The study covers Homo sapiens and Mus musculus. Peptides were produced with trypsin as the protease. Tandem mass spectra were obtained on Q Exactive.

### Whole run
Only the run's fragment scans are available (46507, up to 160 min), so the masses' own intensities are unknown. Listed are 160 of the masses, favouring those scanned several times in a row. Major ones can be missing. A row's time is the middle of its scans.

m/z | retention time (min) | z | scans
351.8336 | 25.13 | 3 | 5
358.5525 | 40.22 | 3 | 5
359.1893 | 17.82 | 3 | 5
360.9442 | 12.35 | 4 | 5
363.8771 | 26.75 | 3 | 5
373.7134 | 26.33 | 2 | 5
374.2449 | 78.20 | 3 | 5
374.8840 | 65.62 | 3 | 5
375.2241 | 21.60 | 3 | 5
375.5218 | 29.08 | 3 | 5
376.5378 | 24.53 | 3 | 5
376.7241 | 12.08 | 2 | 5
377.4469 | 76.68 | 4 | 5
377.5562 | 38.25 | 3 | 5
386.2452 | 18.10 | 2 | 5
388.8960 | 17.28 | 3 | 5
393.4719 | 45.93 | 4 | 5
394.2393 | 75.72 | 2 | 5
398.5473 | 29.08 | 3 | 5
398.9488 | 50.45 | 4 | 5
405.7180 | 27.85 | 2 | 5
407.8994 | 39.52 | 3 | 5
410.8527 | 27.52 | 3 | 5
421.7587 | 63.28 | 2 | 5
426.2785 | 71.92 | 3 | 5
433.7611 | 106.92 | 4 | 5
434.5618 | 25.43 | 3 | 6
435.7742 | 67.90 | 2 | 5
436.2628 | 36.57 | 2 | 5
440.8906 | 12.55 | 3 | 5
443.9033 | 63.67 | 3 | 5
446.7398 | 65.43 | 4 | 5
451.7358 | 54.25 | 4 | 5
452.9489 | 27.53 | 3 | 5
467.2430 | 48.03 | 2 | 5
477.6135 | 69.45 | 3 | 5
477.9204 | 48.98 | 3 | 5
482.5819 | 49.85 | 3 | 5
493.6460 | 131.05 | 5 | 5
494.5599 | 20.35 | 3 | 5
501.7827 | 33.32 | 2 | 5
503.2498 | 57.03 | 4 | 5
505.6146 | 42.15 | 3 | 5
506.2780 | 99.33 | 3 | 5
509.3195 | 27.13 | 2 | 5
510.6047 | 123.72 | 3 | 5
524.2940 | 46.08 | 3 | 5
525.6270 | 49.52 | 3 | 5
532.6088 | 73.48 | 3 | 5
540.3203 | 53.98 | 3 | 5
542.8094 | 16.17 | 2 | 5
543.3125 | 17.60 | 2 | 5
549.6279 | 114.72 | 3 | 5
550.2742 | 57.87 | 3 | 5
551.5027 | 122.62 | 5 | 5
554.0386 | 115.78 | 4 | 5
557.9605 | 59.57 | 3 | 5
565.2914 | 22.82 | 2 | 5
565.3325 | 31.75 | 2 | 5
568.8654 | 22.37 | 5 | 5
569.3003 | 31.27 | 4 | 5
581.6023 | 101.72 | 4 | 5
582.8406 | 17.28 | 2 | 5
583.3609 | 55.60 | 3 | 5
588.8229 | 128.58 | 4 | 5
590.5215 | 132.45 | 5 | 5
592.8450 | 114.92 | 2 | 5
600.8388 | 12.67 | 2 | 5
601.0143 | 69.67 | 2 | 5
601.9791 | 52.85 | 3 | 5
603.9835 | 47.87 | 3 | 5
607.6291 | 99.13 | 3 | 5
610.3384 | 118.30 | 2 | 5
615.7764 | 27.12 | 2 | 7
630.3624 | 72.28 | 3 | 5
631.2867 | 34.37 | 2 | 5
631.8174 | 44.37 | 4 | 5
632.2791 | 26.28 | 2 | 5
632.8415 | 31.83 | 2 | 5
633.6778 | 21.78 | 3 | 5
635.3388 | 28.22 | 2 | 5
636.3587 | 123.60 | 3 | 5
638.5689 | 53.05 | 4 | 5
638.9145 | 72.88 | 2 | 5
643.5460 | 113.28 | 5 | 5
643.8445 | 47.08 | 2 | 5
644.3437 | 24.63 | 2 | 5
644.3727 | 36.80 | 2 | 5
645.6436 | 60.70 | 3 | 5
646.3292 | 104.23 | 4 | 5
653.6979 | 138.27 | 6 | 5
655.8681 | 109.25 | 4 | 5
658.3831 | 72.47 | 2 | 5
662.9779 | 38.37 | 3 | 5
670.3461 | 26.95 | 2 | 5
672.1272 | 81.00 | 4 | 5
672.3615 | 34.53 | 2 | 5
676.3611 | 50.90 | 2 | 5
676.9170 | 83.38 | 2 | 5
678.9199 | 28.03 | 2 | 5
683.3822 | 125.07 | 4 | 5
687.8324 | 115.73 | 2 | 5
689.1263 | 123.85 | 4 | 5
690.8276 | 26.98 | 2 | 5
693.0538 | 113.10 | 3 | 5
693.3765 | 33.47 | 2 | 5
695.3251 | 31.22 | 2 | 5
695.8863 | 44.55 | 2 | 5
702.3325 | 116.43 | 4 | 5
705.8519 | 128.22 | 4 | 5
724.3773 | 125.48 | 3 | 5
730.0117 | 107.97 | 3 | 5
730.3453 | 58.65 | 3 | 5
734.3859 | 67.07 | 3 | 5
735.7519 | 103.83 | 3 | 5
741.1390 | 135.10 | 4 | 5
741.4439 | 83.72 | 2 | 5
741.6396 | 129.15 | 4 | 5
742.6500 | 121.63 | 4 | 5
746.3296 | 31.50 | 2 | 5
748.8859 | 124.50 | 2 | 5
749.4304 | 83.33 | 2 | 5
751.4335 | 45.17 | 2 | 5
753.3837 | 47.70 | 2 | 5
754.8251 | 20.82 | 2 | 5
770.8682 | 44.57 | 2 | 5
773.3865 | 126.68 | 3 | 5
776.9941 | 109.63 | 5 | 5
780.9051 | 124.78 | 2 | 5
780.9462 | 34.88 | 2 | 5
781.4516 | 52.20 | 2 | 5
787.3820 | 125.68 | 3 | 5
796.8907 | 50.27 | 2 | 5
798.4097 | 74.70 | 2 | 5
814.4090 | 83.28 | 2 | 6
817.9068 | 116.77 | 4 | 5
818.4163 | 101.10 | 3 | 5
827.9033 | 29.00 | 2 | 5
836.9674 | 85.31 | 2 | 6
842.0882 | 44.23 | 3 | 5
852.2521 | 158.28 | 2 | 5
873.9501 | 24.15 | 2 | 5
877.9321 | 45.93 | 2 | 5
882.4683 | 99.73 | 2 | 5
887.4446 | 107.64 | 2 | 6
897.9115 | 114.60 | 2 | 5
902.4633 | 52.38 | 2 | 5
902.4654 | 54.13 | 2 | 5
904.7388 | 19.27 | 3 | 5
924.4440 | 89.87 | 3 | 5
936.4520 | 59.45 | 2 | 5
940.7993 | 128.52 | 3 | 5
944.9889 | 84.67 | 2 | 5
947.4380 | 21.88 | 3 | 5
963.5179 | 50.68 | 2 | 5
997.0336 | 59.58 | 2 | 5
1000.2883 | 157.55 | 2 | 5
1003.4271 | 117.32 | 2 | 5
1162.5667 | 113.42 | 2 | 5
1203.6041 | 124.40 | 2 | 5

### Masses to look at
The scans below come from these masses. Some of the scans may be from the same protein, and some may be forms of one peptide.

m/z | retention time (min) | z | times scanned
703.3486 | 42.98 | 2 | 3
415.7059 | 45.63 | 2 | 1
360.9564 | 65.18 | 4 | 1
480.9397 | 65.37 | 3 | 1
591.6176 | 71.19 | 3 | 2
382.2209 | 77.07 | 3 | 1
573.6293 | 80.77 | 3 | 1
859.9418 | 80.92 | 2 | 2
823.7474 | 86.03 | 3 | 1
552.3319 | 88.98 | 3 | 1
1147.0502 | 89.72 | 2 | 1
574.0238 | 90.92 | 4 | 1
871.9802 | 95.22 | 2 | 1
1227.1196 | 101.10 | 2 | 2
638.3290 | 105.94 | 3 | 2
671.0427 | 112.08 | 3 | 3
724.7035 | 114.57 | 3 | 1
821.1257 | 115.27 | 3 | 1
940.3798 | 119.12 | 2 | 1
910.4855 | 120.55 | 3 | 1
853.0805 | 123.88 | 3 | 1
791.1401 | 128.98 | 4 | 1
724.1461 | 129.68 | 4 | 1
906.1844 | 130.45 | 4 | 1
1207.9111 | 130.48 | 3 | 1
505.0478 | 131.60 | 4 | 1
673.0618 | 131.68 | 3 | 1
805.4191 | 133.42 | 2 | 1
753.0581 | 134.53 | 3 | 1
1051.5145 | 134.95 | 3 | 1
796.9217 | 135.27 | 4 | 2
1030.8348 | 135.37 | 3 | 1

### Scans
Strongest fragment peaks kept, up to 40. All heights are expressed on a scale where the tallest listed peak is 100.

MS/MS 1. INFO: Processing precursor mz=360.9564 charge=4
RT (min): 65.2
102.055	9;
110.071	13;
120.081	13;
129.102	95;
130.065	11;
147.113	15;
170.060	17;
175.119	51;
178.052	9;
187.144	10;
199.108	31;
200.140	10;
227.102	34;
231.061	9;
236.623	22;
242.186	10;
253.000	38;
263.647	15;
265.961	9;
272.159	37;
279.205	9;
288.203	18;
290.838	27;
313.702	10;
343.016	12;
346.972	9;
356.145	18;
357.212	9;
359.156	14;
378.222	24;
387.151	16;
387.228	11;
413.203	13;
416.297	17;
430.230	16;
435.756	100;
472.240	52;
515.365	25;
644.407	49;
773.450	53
Fragment ions: 102.055 is imm E; 175.119 is y1; 199.108 is internal PE-CO; 200.140 is y3-NH3^2; 227.102 is internal PE; 231.061 is internal DD; 236.623 is b4^2; 242.186 is b2; 288.203 is y2; 290.838 is y7^3; 313.702 is y5-H2O^2; 356.145 is internal PEE; 357.212 is b3; 359.156 is internal KDD; 378.222 is y6-H2O^2; 387.228 is y6^2; 416.297 is y3; 435.756 is y7^2; 472.240 is b4; 515.365 is y4; 644.407 is y5; 773.450 is y6
Top hit: LKDDVPEEVKLR
Est. probability: 0.99
Close rivals: n/a
Protein: Mitochondrial tRNA methylthiotransferase CDK5RAP1 (CDK5RAP1, Q96SZ6)

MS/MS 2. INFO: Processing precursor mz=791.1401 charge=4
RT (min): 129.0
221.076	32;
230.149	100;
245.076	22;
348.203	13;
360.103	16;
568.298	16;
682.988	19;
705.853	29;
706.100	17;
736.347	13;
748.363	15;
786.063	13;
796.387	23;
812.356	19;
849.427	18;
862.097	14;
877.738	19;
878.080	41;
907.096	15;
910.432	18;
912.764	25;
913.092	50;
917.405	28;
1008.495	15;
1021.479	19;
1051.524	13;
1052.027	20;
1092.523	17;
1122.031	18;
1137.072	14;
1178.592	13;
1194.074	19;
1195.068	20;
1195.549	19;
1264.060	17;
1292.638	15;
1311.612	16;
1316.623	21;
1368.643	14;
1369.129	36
Fragment ions: 221.076 is y2; 230.149 is b2; 348.203 is internal PLH; 360.103 is internal DED; 568.298 is internal PEILD; 736.347 is internal PLHC(+57.02)DI; 862.097 is b22^3; 912.764 is y23^3; 913.092 is y23^3 isotope; 917.405 is y8; 1292.638 is b22^2; 1311.612 is y11; 1368.643 is y23^2
Top hit: TKPVPLHC(+57.02)DIIGDAFWKEHPEILDEDS
Est. probability: 0.60
Close rivals: something unlisted (confidence 0.40)
Protein: Probable tRNA(His) guanylyltransferase (THG1L, Q9NWX6), if the peptide is right

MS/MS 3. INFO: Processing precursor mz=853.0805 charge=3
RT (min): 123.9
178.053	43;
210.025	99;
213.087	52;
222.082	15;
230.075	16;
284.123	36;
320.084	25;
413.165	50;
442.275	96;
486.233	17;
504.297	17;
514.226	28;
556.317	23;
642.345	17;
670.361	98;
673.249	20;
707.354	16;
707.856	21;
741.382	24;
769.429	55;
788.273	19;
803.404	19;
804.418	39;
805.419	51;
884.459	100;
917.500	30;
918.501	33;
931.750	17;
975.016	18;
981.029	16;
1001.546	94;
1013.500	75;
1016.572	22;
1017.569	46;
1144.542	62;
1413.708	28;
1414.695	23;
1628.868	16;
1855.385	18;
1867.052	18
Fragment ions: 213.087 is internal PD; 230.075 is b2; 284.123 is internal PDA; 413.165 is internal PDAE; 442.275 is y4; 486.233 is a5; 514.226 is b5; 556.317 is y5; 670.361 is y6; 673.249 is internal PDAEME; 707.354 is b13^2; 707.856 is b13^2 isotope; 741.382 is b7; 769.429 is y7; 884.459 is y8; 1001.546 is b9; 1013.500 is y9; 1144.542 is y10; 1413.708 is b13
Top hit: NDGNLKVIFPDAEMEDVNNPGLR
Est. probability: 0.99
Close rivals: n/a
Protein: Mitochondrial tRNA methylthiotransferase CDK5RAP1 (CDK5RAP1, Q96SZ6)

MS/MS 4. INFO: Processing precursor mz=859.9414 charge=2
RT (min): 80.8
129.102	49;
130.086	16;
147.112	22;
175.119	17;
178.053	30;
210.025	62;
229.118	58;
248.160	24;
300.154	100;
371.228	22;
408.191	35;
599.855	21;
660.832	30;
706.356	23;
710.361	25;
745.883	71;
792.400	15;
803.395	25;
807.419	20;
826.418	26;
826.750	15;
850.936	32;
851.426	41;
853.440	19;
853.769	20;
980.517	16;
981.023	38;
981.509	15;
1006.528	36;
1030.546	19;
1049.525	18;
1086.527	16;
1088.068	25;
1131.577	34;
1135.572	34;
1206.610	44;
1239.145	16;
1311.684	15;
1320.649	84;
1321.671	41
Fragment ions: 129.102 is y1-H2O; 130.086 is y1-NH3; 147.112 is y1; 229.118 is b2; 248.160 is y2; 300.154 is b3; 408.191 is y3; 660.832 is y11^2; 710.361 is y12^2; 745.883 is y13^2; 792.400 is y6; 803.395 is y14^2; 850.936 is p-H2O^2; 851.426 is p-NH3^2; 1006.528 is y8; 1135.572 is y9; 1206.610 is y10; 1311.684 is b12; 1320.649 is y11
Top hit: IDAVNAETIREVC(+57.02)TK
Est. probability: 0.99
Close rivals: n/a
Protein: Mitochondrial-processing peptidase subunit beta (PMPCB, O75439)

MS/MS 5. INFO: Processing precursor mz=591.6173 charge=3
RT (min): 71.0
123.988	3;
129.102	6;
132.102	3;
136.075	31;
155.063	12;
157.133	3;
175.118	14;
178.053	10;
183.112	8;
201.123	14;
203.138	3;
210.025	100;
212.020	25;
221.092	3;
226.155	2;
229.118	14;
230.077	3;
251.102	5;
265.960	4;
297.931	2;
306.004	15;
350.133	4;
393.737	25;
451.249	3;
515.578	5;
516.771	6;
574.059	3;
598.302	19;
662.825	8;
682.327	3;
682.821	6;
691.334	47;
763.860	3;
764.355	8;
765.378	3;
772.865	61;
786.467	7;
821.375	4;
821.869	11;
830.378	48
Fragment ions: 136.075 is imm Y; 175.118 is y1; 201.123 is a2; 221.092 is internal YG; 229.118 is b2; 350.133 is internal YGE; 393.737 is y6^2; 451.249 is y7^2; 515.578 is y12^3; 516.771 is y8^2; 598.302 is y9^2; 662.825 is y10^2; 682.327 is y11-H2O^2; 682.821 is y11-NH3^2; 691.334 is y11^2; 763.860 is y12-H2O^2; 764.355 is y12-NH3^2; 772.865 is y12^2; 786.467 is y6; 821.375 is y13-H2O^2; 821.869 is y13-NH3^2; 830.378 is y13^2
Top hit: IDYGEYMDKNNVRR
Est. probability: 0.99
Close rivals: n/a
Protein: Single-stranded DNA-binding protein, mitochondrial (SSBP1, Q04837)

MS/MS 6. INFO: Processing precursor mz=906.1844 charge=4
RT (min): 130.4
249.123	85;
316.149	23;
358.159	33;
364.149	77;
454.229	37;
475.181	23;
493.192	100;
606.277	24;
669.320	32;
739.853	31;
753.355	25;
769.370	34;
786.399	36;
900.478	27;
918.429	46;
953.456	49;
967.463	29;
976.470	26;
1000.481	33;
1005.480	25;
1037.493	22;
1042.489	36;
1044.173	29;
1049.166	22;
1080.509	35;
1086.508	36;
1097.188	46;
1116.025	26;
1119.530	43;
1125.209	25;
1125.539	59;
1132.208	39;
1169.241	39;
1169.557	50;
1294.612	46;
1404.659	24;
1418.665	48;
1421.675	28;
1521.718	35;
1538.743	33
Fragment ions: 249.123 is b2; 316.149 is y3-NH3; 358.159 is internal DEI; 364.149 is b3; 454.229 is internal PLGAD; 475.181 is b4-H2O; 493.192 is b4; 606.277 is b5; 753.355 is internal PEELFH; 769.370 is y8-NH3; 786.399 is y8; 953.456 is y27^3; 976.470 is y18-H2O^2; 1042.489 is b20^2; 1097.188 is b31^3; 1119.530 is y21-H2O^2; 1125.209 is y32^3; 1125.539 is y32^3 isotope; 1418.665 is b26^2; 1521.718 is y14-NH3; 1538.743 is y14
Top hit: TFDEIASGFRQGGASQSDKTPEELFHPLGADSQV
Est. probability: 0.60
Close rivals: something unlisted (confidence 0.40)
Protein: Solute carrier family 2, facilitated glucose transporter member 1 (SLC2A1, P11166), if the peptide is right

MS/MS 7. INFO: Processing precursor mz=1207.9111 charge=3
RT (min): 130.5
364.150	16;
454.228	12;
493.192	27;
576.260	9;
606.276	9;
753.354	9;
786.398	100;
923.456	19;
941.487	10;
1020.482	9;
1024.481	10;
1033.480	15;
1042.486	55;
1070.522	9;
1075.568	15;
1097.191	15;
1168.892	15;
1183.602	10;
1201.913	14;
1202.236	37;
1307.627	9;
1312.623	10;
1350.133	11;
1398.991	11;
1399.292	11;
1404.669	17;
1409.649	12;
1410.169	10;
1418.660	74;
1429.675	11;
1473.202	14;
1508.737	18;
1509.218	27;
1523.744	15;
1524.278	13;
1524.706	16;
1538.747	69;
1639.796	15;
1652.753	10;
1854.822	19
Fragment ions: 364.150 is b3; 454.228 is internal PLGAD; 493.192 is b4; 576.260 is y6; 606.276 is b5; 753.354 is internal PEELFH; 786.398 is y8; 923.456 is y9; 1033.480 is b20-H2O^2; 1042.486 is b20^2; 1070.522 is y10; 1183.602 is y11; 1201.913 is p-H2O^3; 1202.236 is p-NH3^3; 1350.133 is b25^2; 1409.649 is b26-H2O^2; 1418.660 is b26^2; 1429.675 is y27^2; 1473.202 is y28^2; 1524.706 is b15; 1538.747 is y14; 1639.796 is y15; 1652.753 is b16; 1854.822 is b18
Top hit: TFDEIASGFRQGGASQSDKTPEELFHPLGADSQV
Est. probability: 0.90
Close rivals: n/a
Protein: Solute carrier family 2, facilitated glucose transporter member 1 (SLC2A1, P11166)

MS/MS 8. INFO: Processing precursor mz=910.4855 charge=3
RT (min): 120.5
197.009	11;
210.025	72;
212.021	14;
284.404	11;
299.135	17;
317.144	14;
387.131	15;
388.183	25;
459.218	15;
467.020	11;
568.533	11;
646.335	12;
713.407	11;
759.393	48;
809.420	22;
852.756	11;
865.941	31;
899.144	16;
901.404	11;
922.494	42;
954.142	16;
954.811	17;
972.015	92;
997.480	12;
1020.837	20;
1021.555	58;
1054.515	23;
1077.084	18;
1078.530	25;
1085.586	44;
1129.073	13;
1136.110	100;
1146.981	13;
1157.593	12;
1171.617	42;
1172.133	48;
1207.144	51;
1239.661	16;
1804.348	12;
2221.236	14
Fragment ions: 299.135 is b3-H2O; 317.144 is b3; 388.183 is b4; 459.218 is b5; 646.335 is y11^2; 759.393 is y13^2; 865.941 is y15^2; 922.494 is y16^2; 972.015 is y17^2; 1021.555 is y18^2; 1077.084 is y19-NH3^2; 1085.586 is y19^2; 1136.110 is y20^2; 1171.617 is y21^2; 1207.144 is y22^2
Top hit: STQAATQVVLNVPETRVTC(+57.02)LESGLR
Est. probability: 0.90
Close rivals: n/a
Protein: Mitochondrial-processing peptidase subunit beta (PMPCB, O75439)

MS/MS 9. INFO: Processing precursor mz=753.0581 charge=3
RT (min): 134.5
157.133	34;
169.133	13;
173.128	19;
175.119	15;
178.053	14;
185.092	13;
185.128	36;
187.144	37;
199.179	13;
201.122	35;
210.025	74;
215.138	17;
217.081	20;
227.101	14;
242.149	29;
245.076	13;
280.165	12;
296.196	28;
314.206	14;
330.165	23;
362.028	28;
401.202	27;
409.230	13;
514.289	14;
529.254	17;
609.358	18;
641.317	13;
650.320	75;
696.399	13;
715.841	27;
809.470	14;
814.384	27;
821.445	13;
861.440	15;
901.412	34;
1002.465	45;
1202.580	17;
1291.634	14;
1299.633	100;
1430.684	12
Fragment ions: 157.133 is a2; 185.092 is internal PS; 185.128 is b2; 187.144 is internal LT-CO; 201.122 is y2-NH3; 215.138 is internal LT; 217.081 is internal TD; 296.196 is internal LLS-H2O; 314.206 is internal LLS; 330.165 is internal TDL; 401.202 is b4; 514.289 is b5; 529.254 is y5; 609.358 is b6-H2O; 641.317 is y13-H2O^2; 650.320 is y13^2; 715.841 is y14^2; 809.470 is b8-H2O; 814.384 is y8; 901.412 is y9; 1002.465 is y10; 1202.580 is y12; 1299.633 is y13; 1430.684 is y14
Top hit: LATDLLSLMPSLTSGEVAHCAK
Est. probability: 0.90
Close rivals: n/a
Protein: FAST kinase domain-containing protein 4 (TBRG4, Q969Z0)

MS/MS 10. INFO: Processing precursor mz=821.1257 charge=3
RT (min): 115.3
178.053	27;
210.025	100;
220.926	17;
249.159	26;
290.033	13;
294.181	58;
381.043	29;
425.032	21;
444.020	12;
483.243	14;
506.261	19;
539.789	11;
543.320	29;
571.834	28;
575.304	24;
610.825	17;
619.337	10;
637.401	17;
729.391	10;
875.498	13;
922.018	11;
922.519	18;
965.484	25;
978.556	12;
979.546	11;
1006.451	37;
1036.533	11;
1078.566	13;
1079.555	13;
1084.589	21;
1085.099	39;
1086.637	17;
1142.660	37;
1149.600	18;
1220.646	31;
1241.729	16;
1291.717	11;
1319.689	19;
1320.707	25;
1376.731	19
Fragment ions: 249.159 is a2; 294.181 is y2; 483.243 is b8^2; 506.261 is y4; 539.789 is b9^2; 543.320 is y9^2; 571.834 is y10^2; 575.304 is b10^2; 610.825 is b11^2; 619.337 is y5; 729.391 is y6-H2O; 875.498 is y7; 922.018 is b17^2; 922.519 is b17^2 isotope; 965.484 is b8; 978.556 is b18^2; 1078.566 is b9; 1084.589 is b20^2; 1085.099 is b20^2 isotope; 1142.660 is y10; 1149.600 is b10; 1220.646 is b11; 1241.729 is y11; 1291.717 is a12; 1319.689 is b12; 1376.731 is b13
Top hit: YIYNRSPAIAAVGPIKQLPDFK
Est. probability: 0.90
Close rivals: n/a
Protein: Mitochondrial-processing peptidase subunit beta (PMPCB, O75439)

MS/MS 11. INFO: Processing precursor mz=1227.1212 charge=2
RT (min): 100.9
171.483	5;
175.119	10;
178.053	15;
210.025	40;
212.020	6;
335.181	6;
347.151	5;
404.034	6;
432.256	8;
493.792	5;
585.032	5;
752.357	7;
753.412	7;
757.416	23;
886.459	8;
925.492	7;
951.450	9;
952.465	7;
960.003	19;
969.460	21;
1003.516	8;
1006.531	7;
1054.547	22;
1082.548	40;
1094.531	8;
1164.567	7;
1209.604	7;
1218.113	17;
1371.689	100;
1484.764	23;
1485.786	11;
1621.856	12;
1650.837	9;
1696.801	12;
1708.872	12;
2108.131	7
Fragment ions: 175.119 is y1; 347.151 is b4; 432.256 is y3; 757.416 is y6; 886.459 is y7; 951.450 is b10-H2O; 960.003 is y17^2; 969.460 is b10; 1003.516 is y18^2; 1054.547 is a11; 1082.548 is b11; 1218.113 is p-H2O^2; 1371.689 is y12; 1484.764 is y13; 1621.856 is y14; 1696.801 is b17; 1708.872 is y15
Top hit: TSSATSPISHLPGSLMEPVEKER
Est. probability: 0.99
Close rivals: n/a
Protein: FAST kinase domain-containing protein 4 (TBRG4, Q969Z0)

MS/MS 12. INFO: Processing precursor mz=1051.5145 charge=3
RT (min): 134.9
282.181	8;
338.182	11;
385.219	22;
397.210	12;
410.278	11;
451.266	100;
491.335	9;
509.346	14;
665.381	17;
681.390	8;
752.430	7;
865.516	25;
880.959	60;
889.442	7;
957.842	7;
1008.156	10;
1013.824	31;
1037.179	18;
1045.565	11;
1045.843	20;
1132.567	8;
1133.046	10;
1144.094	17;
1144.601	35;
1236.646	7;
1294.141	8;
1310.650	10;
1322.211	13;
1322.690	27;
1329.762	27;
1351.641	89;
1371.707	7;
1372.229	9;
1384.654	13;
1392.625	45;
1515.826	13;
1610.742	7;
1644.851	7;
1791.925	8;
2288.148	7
Fragment ions: 385.219 is b3; 451.266 is y3; 880.959 is y14^2; 889.442 is y7; 1045.843 is p-NH3^3; 1351.641 is b22^2; 1384.654 is y22^2; 1392.625 is b11; 1610.742 is b13
Top hit: RLDEYTQEEIDAFPRLWTPPEDYRL
Est. probability: 0.90
Close rivals: n/a
Protein: Large ribosomal subunit protein uL13m (MRPL13, Q9BYD1)

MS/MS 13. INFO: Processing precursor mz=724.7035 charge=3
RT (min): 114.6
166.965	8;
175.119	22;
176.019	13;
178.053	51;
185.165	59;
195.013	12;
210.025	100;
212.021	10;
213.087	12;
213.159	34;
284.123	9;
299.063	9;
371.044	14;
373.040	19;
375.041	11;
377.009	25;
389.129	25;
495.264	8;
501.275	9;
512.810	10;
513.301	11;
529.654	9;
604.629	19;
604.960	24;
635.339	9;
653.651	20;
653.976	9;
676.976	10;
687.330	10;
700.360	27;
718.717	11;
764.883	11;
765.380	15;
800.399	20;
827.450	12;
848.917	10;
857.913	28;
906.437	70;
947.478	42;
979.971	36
Fragment ions: 175.119 is y1; 185.165 is a2; 213.159 is b2; 284.123 is internal PDA; 512.810 is y9^2; 604.629 is y16^3; 604.960 is y16^3 isotope; 653.651 is y17^3; 700.360 is y12^2; 764.883 is y13^2; 765.380 is y13^2 isotope; 800.399 is y14^2; 848.917 is y15-H2O^2; 857.913 is y15^2; 906.437 is y16^2; 979.971 is y17^2
Top hit: VIFPDAEMEDVNNPGLRVR with an M+1 precursor
Est. probability: 0.90
Close rivals: n/a
Protein: Mitochondrial tRNA methylthiotransferase CDK5RAP1 (CDK5RAP1, Q96SZ6)

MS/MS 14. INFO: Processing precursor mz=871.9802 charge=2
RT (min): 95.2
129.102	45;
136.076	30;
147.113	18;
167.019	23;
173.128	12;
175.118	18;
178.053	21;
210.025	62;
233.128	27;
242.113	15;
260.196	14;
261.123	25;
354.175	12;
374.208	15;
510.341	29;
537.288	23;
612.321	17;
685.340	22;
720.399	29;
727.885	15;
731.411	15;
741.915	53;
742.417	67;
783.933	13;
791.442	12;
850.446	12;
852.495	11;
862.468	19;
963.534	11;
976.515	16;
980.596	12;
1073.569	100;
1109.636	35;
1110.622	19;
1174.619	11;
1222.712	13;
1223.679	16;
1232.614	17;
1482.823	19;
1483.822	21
Fragment ions: 129.102 is y1-H2O; 136.076 is imm Y; 147.113 is y1; 242.113 is b3-H2O; 260.196 is y2; 374.208 is internal PYI; 510.341 is y4; 685.340 is b12^2; 741.915 is y12^2; 742.417 is y12^2 isotope; 783.933 is y13-NH3^2; 852.495 is y7; 862.468 is p-H2O^2; 980.596 is y8; 1109.636 is y9; 1222.712 is y10; 1232.614 is b11; 1482.823 is y12; 1483.822 is y12 isotope
Top hit: ASTPYIEKQVDHLIK with an M+1 precursor
Est. probability: 0.99
Close rivals: n/a
Protein: FAST kinase domain-containing protein 4 (TBRG4, Q969Z0)

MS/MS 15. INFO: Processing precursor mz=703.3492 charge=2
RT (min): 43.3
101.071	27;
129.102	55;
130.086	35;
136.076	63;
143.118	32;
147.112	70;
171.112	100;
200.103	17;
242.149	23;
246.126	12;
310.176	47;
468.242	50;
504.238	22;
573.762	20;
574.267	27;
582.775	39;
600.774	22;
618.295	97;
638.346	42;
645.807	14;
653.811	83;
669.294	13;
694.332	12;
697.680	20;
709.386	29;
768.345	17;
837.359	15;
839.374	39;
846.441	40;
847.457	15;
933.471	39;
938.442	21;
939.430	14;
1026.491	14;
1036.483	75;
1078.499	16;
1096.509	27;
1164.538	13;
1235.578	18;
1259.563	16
Fragment ions: 101.071 is imm Q; 129.102 is y1-H2O; 130.086 is y1-NH3; 136.076 is imm Y; 143.118 is a2; 147.112 is y1; 171.112 is b2; 200.103 is internal AQ; 242.149 is b3; 310.176 is y2; 468.242 is y4; 504.238 is b11-H2O^2; 573.762 is y11-H2O^2; 574.267 is y11-NH3^2; 582.775 is y11^2; 618.295 is y12^2; 638.346 is y6; 653.811 is y13^2; 694.332 is p-H2O^2; 709.386 is y7; 768.345 is b8; 839.374 is b9; 846.441 is y8; 933.471 is y9; 938.442 is b10; 1036.483 is y10; 1078.499 is b12-H2O; 1096.509 is b12; 1164.538 is y11; 1235.578 is y12; 1259.563 is b13
Top hit: VAAQCSHAAVSAYK
Est. probability: 0.99
Close rivals: n/a
Protein: Peptidyl-tRNA hydrolase 2, mitochondrial (PTRH2, Q9Y3E5)

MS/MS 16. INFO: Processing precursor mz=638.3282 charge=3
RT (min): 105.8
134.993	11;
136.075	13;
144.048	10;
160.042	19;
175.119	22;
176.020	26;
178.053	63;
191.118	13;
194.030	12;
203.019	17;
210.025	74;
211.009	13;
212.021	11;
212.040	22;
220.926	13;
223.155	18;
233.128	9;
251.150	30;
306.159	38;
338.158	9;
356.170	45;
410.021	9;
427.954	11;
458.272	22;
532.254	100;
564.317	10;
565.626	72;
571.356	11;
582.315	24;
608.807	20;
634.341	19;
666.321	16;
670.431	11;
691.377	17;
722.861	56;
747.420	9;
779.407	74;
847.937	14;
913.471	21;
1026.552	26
Fragment ions: 175.119 is y1; 191.118 is a2; 223.155 is internal HL-CO; 251.150 is internal HL; 306.159 is y2; 338.158 is b3-H2O; 356.170 is b3; 532.254 is y4; 565.626 is y14^3; 608.807 is y10^2; 666.321 is y11^2; 722.861 is y12^2; 779.407 is y13^2; 847.937 is y14^2
Top hit: FAHLLDQVSRVDPEMR
Est. probability: 0.99
Close rivals: n/a
Protein: Mitochondrial tRNA methylthiotransferase CDK5RAP1 (CDK5RAP1, Q96SZ6)

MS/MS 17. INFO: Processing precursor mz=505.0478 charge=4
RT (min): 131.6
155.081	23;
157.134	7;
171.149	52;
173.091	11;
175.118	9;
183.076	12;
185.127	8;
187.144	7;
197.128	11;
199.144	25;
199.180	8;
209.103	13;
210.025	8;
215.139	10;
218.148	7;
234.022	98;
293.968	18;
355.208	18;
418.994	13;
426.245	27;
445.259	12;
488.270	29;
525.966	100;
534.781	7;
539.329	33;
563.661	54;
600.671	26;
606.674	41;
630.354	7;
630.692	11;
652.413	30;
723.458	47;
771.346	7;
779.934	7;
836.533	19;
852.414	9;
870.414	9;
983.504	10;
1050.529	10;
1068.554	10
Fragment ions: 171.149 is a2; 199.144 is b2; 218.148 is y2; 355.208 is y3; 426.245 is y4; 534.781 is b10^2; 539.329 is y5; 652.413 is y6; 836.533 is y8; 1068.554 is b10
Top hit: VVVKAPDEETLIALLAHAK
Est. probability: 0.99
Close rivals: n/a
Protein: Peptidyl-tRNA hydrolase 2, mitochondrial (PTRH2, Q9Y3E5)

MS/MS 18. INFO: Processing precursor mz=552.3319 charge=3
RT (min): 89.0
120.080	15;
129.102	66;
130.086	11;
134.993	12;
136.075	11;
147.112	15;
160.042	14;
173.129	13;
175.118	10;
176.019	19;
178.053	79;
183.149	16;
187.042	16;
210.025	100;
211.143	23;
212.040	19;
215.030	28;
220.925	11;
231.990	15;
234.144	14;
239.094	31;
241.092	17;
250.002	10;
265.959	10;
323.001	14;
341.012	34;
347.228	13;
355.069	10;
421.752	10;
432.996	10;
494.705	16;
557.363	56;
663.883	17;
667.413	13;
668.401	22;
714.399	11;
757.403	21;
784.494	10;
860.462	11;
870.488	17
Fragment ions: 129.102 is y1-H2O; 130.086 is y1-NH3; 147.112 is y1; 211.143 is b2-NH3; 663.883 is y11^2; 667.413 is b6; 714.399 is y12^2; 860.462 is y7
Top hit: KVTPLQKELQETLK
Est. probability: 0.90
Close rivals: n/a
Protein: FAST kinase domain-containing protein 4 (TBRG4, Q969Z0)
Likely also present: KKELEEIVQPIISK, charge 3, m/z 552.00; its peaks: 234.144 is y2; 347.228 is y3; 557.363 is y5; 757.403 is b6; 784.494 is y7; 870.488 is b7

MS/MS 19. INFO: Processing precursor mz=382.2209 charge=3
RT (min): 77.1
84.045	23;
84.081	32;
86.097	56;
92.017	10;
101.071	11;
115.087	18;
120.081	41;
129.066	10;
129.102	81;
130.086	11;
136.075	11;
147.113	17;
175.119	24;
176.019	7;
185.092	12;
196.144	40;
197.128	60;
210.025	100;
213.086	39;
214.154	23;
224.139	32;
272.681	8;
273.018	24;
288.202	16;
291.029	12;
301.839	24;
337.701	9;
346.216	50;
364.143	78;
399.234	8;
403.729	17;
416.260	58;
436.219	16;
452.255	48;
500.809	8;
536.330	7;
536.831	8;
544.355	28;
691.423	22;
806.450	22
Fragment ions: 84.045 is imm Q-NH3; 84.081 is imm K-NH3; 86.097 is imm L/I; 101.071 is a1; 120.081 is imm F; 175.119 is y1; 185.092 is internal PD-CO; 213.086 is internal PD; 214.154 is a2; 224.139 is b2-H2O; 272.681 is y4^2; 288.202 is y2; 301.839 is y7^3; 337.701 is y5-NH3^2; 346.216 is y5^2; 399.234 is y3-NH3; 403.729 is y6^2; 416.260 is y3; 436.219 is b4-H2O; 452.255 is y7^2; 544.355 is y4; 691.423 is y5; 806.450 is y6
Top hit: QLPDFKQIR
Est. probability: 0.99
Close rivals: n/a
Protein: Mitochondrial-processing peptidase subunit beta (PMPCB, O75439)

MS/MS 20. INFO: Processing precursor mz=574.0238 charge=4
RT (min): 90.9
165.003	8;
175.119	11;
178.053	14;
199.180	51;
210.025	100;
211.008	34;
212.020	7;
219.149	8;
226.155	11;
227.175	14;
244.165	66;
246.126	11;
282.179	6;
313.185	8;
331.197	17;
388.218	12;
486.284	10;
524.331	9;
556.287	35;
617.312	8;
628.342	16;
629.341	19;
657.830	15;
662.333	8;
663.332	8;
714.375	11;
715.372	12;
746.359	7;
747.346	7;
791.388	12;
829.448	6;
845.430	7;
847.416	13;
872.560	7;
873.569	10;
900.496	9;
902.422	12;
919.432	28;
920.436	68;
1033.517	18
Fragment ions: 175.119 is y1; 657.830 is y11^2; 714.375 is y12^2
Top hit: SGDSEVYQLGDVSQKTTWHR
Est. probability: 0.60
Close rivals: something unlisted (confidence 0.40)
Protein: Single-stranded DNA-binding protein, mitochondrial (SSBP1, Q04837), if the peptide is right

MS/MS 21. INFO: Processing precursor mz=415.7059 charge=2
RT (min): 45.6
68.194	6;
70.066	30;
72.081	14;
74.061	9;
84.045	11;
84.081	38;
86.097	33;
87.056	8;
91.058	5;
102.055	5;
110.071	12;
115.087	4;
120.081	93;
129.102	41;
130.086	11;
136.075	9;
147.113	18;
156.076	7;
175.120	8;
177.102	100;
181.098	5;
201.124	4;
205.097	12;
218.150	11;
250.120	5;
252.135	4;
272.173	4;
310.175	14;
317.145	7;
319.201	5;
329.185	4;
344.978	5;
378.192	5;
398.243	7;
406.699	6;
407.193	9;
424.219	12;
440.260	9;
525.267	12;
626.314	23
Fragment ions: 74.061 is imm T; 84.081 is imm K-NH3; 87.056 is imm N; 120.081 is imm F; 129.102 is y1-H2O; 130.086 is y1-NH3; 136.075 is imm Y; 147.113 is y1; 177.102 is a2; 205.097 is b2; 310.175 is y2; 317.145 is internal TTN; 378.192 is y6-H2O^2; 406.699 is p-H2O^2; 407.193 is b4; 424.219 is y3; 525.267 is y4; 626.314 is y5
Top hit: GFTTNYK
Est. probability: 0.99
Close rivals: n/a
Protein: Mitochondrial tRNA methylthiotransferase CDK5RAP1 (CDK5RAP1, Q96SZ6)

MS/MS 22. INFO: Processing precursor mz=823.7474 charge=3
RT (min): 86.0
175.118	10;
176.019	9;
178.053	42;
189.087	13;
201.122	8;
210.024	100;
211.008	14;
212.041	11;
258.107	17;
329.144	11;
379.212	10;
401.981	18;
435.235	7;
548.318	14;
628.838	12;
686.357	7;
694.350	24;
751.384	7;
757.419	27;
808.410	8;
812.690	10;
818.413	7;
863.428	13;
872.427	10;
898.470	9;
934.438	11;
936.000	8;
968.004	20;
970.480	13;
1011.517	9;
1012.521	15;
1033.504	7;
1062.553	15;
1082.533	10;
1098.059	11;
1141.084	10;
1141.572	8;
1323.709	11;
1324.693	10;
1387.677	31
Against scan 11, this peptide measures about 15.99 Da heavier. Shared peaks include that scan's b11, y1 and y6. Moved by the same mass, divided by the ion's charge: that scan's y12 to 1387.677, y17^2 to 968.004, y18^2 to 1011.517.
Fragment ions: 175.118 is y1; 189.087 is b2; 258.107 is b3-H2O; 329.144 is b4-H2O; 379.212 is y6^2; 435.235 is internal PISH; 548.318 is internal PISHL; 694.350 is y12^2; 757.419 is y6; 936.000 is y17-CH4SO^2; 968.004 is y17^2; 1011.517 is y18^2; 1033.504 is y8; 1082.533 is b11; 1141.084 is y21^2; 1387.677 is y12
Top hit: TSSATSPISHLPGSLM(+15.99)EPVEKER
Est. probability: 0.90
Close rivals: n/a
Protein: FAST kinase domain-containing protein 4 (TBRG4, Q969Z0)

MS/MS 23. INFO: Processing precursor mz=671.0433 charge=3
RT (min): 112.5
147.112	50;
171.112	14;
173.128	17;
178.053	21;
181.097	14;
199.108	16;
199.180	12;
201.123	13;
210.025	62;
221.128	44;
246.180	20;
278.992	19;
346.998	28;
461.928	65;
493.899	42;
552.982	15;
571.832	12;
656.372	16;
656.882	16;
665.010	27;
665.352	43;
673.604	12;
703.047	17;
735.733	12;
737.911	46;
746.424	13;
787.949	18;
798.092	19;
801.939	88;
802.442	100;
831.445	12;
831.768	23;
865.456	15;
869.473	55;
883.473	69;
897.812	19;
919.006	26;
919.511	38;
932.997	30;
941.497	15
Fragment ions: 147.112 is y1; 173.128 is a2; 201.123 is b2; 246.180 is y2; 656.372 is b12^2; 737.911 is b13^2; 801.939 is b14^2; 802.442 is b14^2 isotope; 883.473 is b15^2; 932.997 is b16^2
Top hit: ISVFRPGLRDVAYQYVK
Est. probability: 0.90
Close rivals: n/a
Protein: Single-stranded DNA-binding protein, mitochondrial (SSBP1, Q04837)

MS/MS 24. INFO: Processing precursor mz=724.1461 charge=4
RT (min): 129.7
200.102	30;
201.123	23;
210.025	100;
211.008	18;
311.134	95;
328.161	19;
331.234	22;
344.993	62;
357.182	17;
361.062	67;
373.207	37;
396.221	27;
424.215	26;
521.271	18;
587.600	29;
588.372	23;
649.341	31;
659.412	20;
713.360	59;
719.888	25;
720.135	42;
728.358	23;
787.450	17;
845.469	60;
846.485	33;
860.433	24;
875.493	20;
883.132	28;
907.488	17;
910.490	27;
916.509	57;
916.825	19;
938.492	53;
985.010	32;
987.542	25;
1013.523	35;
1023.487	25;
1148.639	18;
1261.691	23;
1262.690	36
Fragment ions: 649.341 is y17^3; 719.888 is p-NH3^4; 720.135 is p-NH3^4 isotope; 787.450 is b14^2
Top hit: RIPIPELEARIDAVNAETIREVC(+57.02)TK
Est. probability: 0.60
Close rivals: something unlisted (confidence 0.40)
Protein: Mitochondrial-processing peptidase subunit beta (PMPCB, O75439), if the peptide is right

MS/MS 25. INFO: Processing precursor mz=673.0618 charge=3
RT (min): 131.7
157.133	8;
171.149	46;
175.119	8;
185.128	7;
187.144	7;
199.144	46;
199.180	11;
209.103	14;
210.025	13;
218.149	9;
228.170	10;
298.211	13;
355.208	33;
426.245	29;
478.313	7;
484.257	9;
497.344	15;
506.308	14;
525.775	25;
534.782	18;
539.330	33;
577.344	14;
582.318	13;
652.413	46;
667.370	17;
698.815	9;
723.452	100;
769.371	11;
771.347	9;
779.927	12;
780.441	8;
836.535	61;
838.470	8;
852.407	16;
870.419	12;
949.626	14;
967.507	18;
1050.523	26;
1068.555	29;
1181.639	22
Same neutral mass as scan 17, in a different charge state and at about the same time. Shared peaks include that scan's b10, b10^2, y2, y3, y4, y5, y6 and y8.
Fragment ions: 157.133 is internal IA-CO; 171.149 is a2; 185.128 is internal IA; 199.144 is b2; 209.103 is internal AH; 218.149 is y2; 228.170 is internal VK; 298.211 is b3; 355.208 is y3; 426.245 is y4; 484.257 is b9^2; 497.344 is b5; 525.775 is b10-H2O^2; 534.782 is b10^2; 539.330 is y5; 582.318 is b11-H2O^2; 652.413 is y6; 723.452 is y7; 836.535 is y8; 838.470 is b8; 949.626 is y9; 967.507 is b9; 1068.555 is b10; 1181.639 is b11
Top hit: VVVKAPDEETLIALLAHAK
Est. probability: 0.99
Close rivals: n/a
Protein: Peptidyl-tRNA hydrolase 2, mitochondrial (PTRH2, Q9Y3E5)

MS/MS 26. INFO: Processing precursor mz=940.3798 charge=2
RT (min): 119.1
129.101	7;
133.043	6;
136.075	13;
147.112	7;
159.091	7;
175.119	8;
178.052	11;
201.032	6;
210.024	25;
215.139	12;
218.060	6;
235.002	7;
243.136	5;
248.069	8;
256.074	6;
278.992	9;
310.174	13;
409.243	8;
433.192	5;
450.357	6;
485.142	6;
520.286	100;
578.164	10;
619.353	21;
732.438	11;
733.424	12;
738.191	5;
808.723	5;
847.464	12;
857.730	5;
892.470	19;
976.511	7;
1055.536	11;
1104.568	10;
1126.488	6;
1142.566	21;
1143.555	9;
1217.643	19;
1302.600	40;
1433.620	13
Fragment ions: 133.043 is imm C(cam); 136.075 is imm Y; 175.119 is y1; 218.060 is b2; 248.069 is internal C(+57.02)S; 520.286 is y4; 578.164 is b5; 619.353 is y5; 732.438 is y6; 738.191 is b6; 892.470 is y7; 1055.536 is y8; 1142.566 is y9; 1302.600 is y10; 1433.620 is y11
Top hit: GC(+57.02)DNMC(+57.02)SYC(+57.02)IVPFTR
Est. probability: 0.99
Close rivals: n/a
Protein: Mitochondrial tRNA methylthiotransferase CDK5RAP1 (CDK5RAP1, Q96SZ6)

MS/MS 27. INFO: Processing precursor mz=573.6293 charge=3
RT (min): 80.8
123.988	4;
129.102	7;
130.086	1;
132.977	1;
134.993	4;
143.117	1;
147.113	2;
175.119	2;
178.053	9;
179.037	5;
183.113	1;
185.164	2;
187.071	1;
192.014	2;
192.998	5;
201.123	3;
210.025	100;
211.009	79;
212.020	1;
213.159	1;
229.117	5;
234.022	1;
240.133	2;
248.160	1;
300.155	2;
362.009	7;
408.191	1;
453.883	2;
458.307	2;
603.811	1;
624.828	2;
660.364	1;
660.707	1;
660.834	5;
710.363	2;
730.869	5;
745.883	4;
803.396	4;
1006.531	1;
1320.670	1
The same neutral mass as scan 4, at another charge and at about the same time. The peaks in common include that scan's y2, y3, y8, y11, y11^2, y12^2, y13^2 and y14^2.
Fragment ions: 129.102 is y1-H2O; 130.086 is y1-NH3; 147.113 is y1; 201.123 is a2; 229.117 is b2; 248.160 is y2; 300.155 is b3; 408.191 is y3; 603.811 is y10^2; 660.834 is y11^2; 710.363 is y12^2; 745.883 is y13^2; 803.396 is y14^2; 1006.531 is y8; 1320.670 is y11
Top hit: IDAVNAETIREVC(+57.02)TK
Est. probability: 0.90
Close rivals: n/a
Protein: Mitochondrial-processing peptidase subunit beta (PMPCB, O75439)

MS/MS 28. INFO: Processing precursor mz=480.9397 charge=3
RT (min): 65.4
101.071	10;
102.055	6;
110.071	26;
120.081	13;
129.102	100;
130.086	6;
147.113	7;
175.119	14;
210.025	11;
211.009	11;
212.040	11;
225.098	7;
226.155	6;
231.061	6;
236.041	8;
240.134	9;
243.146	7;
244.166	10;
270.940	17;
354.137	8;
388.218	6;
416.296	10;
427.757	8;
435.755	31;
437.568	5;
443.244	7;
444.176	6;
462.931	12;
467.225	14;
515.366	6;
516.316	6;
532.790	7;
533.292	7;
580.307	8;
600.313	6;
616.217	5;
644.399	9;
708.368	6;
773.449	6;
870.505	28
The same neutral mass as scan 1, at another charge and at about the same time. Shared peaks include that scan's y1, y3, y4, y5, y6 and y7^2.
Fragment ions: 102.055 is imm E; 175.119 is y1; 416.296 is y3; 435.755 is y7^2; 443.244 is y11^3; 515.366 is y4; 600.313 is y10^2; 644.399 is y5; 773.449 is y6; 870.505 is y7
Top hit: LKDDVPEEVKLR
Est. probability: 0.99
Close rivals: n/a
Protein: Mitochondrial tRNA methylthiotransferase CDK5RAP1 (CDK5RAP1, Q96SZ6)

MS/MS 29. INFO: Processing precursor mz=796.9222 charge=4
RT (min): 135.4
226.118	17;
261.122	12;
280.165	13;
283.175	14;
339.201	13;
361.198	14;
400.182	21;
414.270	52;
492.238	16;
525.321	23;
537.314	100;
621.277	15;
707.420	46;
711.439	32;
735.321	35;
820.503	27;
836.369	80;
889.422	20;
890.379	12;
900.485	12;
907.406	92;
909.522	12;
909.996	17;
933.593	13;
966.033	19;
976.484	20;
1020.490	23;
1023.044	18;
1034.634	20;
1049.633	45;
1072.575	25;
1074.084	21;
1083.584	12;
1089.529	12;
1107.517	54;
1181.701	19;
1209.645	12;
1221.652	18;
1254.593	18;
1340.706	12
Fragment ions: 361.198 is y2; 400.182 is b4; 492.238 is y3; 621.277 is y4; 735.321 is y5; 836.369 is y6; 890.379 is y7-NH3; 900.485 is b17-H2O^2; 907.406 is y7; 966.033 is b18^2; 1020.490 is y8; 1074.084 is b20-H2O^2; 1107.517 is y9; 1221.652 is b11; 1254.593 is y10
Top hit: VGQDPVLRQVEGKNPVTIFSLATNEMWR
Est. probability: 0.90
Close rivals: n/a
Protein: Single-stranded DNA-binding protein, mitochondrial (SSBP1, Q04837)

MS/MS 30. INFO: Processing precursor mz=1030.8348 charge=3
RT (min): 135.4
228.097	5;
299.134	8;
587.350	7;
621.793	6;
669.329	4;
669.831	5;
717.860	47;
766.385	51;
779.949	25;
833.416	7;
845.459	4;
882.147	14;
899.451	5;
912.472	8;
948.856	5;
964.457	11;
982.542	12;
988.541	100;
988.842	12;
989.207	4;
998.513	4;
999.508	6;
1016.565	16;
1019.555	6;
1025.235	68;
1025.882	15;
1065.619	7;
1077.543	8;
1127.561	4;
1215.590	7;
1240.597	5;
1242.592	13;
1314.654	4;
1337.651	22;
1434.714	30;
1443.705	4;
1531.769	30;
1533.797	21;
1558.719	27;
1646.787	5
Fragment ions: 228.097 is b3-H2O; 299.134 is b4-H2O; 587.350 is y5; 669.329 is y11^2; 669.831 is y11^2 isotope; 717.860 is y12^2; 766.385 is y13^2; 833.416 is y7; 912.472 is b9; 964.457 is y8; 999.508 is b10; 1077.543 is y9; 1215.590 is b12; 1240.597 is y10; 1314.654 is b13; 1337.651 is y11; 1434.714 is y12; 1443.705 is b14; 1531.769 is y13; 1558.719 is b15; 1646.787 is y14
Top hit: SASAPQEKLSSEVEDPPPYLMMDELLGR with an M+1 precursor
Est. probability: 0.90
Close rivals: n/a
Protein: Mitochondrial tRNA methylthiotransferase CDK5RAP1 (CDK5RAP1, Q96SZ6)

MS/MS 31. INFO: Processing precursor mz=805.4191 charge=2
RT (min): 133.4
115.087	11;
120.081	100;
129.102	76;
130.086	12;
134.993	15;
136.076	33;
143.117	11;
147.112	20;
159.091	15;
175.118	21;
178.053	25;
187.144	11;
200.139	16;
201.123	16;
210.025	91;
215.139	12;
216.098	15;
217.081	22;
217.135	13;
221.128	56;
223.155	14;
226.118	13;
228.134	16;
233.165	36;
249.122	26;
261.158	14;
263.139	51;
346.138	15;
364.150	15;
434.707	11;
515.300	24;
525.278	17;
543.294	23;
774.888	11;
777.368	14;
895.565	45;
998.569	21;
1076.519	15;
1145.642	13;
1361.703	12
Fragment ions: 120.081 is imm F; 129.102 is y1-H2O; 130.086 is y1-NH3; 147.112 is y1; 221.128 is a2; 226.118 is internal GPA; 249.122 is b2; 346.138 is b3-H2O; 364.150 is b3; 895.565 is y9; 998.569 is y10; 1145.642 is y11; 1361.703 is y13
Top hit: TFDTFCPLGPALVTK
Est. probability: 0.90
Close rivals: n/a
Protein: Oxaloacetate tautomerase FAHD2A, mitochondrial (FAHD2A, Q96GK7) (or a close relative)

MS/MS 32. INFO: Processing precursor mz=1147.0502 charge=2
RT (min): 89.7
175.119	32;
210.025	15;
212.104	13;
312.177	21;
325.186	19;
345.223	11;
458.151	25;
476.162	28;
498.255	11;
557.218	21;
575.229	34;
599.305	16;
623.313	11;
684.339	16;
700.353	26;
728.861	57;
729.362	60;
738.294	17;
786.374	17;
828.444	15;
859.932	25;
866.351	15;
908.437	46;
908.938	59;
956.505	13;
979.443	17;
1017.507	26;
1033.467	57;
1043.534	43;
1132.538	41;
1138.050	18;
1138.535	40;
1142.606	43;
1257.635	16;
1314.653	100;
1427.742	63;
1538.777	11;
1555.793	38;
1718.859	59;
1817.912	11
Fragment ions: 175.119 is y1; 312.177 is y2; 458.151 is b5-H2O; 476.162 is b5; 498.255 is y3; 557.218 is b6-H2O; 575.229 is b6; 599.305 is y4; 700.353 is y5; 738.294 is b7; 828.444 is y6; 859.932 is y14^2; 866.351 is b8; 956.505 is y7; 979.443 is b9; 1017.507 is y17^2; 1043.534 is y8; 1138.050 is p-H2O^2; 1138.535 is p-NH3^2; 1142.606 is y9; 1257.635 is y10; 1314.653 is y11; 1427.742 is y12; 1538.777 is y13-NH3; 1555.793 is y13; 1718.859 is y14; 1817.912 is y15
Top hit: SGDSEVYQLGDVSQKTTWHR
Est. probability: 0.99
Close rivals: n/a
Protein: Single-stranded DNA-binding protein, mitochondrial (SSBP1, Q04837)

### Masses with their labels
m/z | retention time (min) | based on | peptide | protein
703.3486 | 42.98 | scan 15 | VAAQCSHAAVSAYK | PTRH2
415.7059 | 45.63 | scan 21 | GFTTNYK | CDK5RAP1
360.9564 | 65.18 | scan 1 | LKDDVPEEVKLR | CDK5RAP1
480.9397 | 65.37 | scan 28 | LKDDVPEEVKLR | CDK5RAP1
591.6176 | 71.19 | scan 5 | IDYGEYMDKNNVRR | SSBP1
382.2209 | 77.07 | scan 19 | QLPDFKQIR | PMPCB
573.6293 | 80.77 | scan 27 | IDAVNAETIREVC(+57.02)TK | PMPCB
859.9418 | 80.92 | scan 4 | IDAVNAETIREVC(+57.02)TK | PMPCB
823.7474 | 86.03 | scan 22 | TSSATSPISHLPGSLM(+15.99)EPVEKER | TBRG4
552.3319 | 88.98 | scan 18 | KVTPLQKELQETLK | TBRG4
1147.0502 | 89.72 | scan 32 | SGDSEVYQLGDVSQKTTWHR | SSBP1
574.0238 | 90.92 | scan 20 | SGDSEVYQLGDVSQKTTWHR (uncertain) | SSBP1, if the peptide is right
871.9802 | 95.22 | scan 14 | ASTPYIEKQVDHLIK with an M+1 precursor | TBRG4
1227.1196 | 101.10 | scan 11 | TSSATSPISHLPGSLMEPVEKER | TBRG4
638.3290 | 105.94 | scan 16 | FAHLLDQVSRVDPEMR | CDK5RAP1
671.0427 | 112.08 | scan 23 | ISVFRPGLRDVAYQYVK | SSBP1
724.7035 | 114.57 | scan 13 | VIFPDAEMEDVNNPGLRVR with an M+1 precursor | CDK5RAP1
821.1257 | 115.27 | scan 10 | YIYNRSPAIAAVGPIKQLPDFK | PMPCB
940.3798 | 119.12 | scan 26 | GC(+57.02)DNMC(+57.02)SYC(+57.02)IVPFTR | CDK5RAP1
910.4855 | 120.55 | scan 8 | STQAATQVVLNVPETRVTC(+57.02)LESGLR | PMPCB
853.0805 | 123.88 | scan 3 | NDGNLKVIFPDAEMEDVNNPGLR | CDK5RAP1
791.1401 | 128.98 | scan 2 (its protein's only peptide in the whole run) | TKPVPLHC(+57.02)DIIGDAFWKEHPEILDEDS (uncertain) | THG1L, if the peptide is right (rests on one peptide)
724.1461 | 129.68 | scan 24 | RIPIPELEARIDAVNAETIREVC(+57.02)TK (uncertain) | PMPCB, if the peptide is right
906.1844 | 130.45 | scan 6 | TFDEIASGFRQGGASQSDKTPEELFHPLGADSQV (uncertain) | SLC2A1, if the peptide is right
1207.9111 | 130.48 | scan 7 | TFDEIASGFRQGGASQSDKTPEELFHPLGADSQV | SLC2A1
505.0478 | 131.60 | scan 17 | VVVKAPDEETLIALLAHAK | PTRH2
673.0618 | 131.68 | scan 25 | VVVKAPDEETLIALLAHAK | PTRH2
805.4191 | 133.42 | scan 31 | TFDTFCPLGPALVTK | FAHD2A (or a close relative)
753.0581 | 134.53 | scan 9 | LATDLLSLMPSLTSGEVAHCAK | TBRG4
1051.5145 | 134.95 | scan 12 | RLDEYTQEEIDAFPRLWTPPEDYRL | MRPL13
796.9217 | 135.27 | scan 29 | VGQDPVLRQVEGKNPVTIFSLATNEMWR | SSBP1
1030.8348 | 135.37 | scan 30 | SASAPQEKLSSEVEDPPPYLMMDELLGR with an M+1 precursor | CDK5RAP1

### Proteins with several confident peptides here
- Scans 1, 3, 13, 16, 21, 26, 28 and 30: 7 peptides of Mitochondrial tRNA methylthiotransferase CDK5RAP1 (CDK5RAP1, Q96SZ6). These scans cover residues 71-98, 257-271, 340-346, 354-369, 486-497 and 541-565 of its 601 residues.
- Scans 4, 8, 10, 19 and 27: 4 peptides of Mitochondrial-processing peptidase subunit beta (PMPCB, O75439). These scans cover residues 44-68 and 442-481 of its 489 residues. Scan 24 may belong here too.
- Scans 5, 23, 29 and 32: 4 peptides of Single-stranded DNA-binding protein, mitochondrial (SSBP1, Q04837). These scans cover residues 39-103 and 114-127 of its 148 residues. Scan 20 may belong here too.
- Scans 9, 11, 14, 18 and 22: 4 peptides of FAST kinase domain-containing protein 4 (TBRG4, Q969Z0). These scans cover residues 40-77, 316-337 and 488-501 of its 631 residues.
- Scans 15, 17 and 25: 2 peptides of Peptidyl-tRNA hydrolase 2, mitochondrial (PTRH2, Q9Y3E5). These scans cover residues 82-95 and 116-134 of its 179 residues.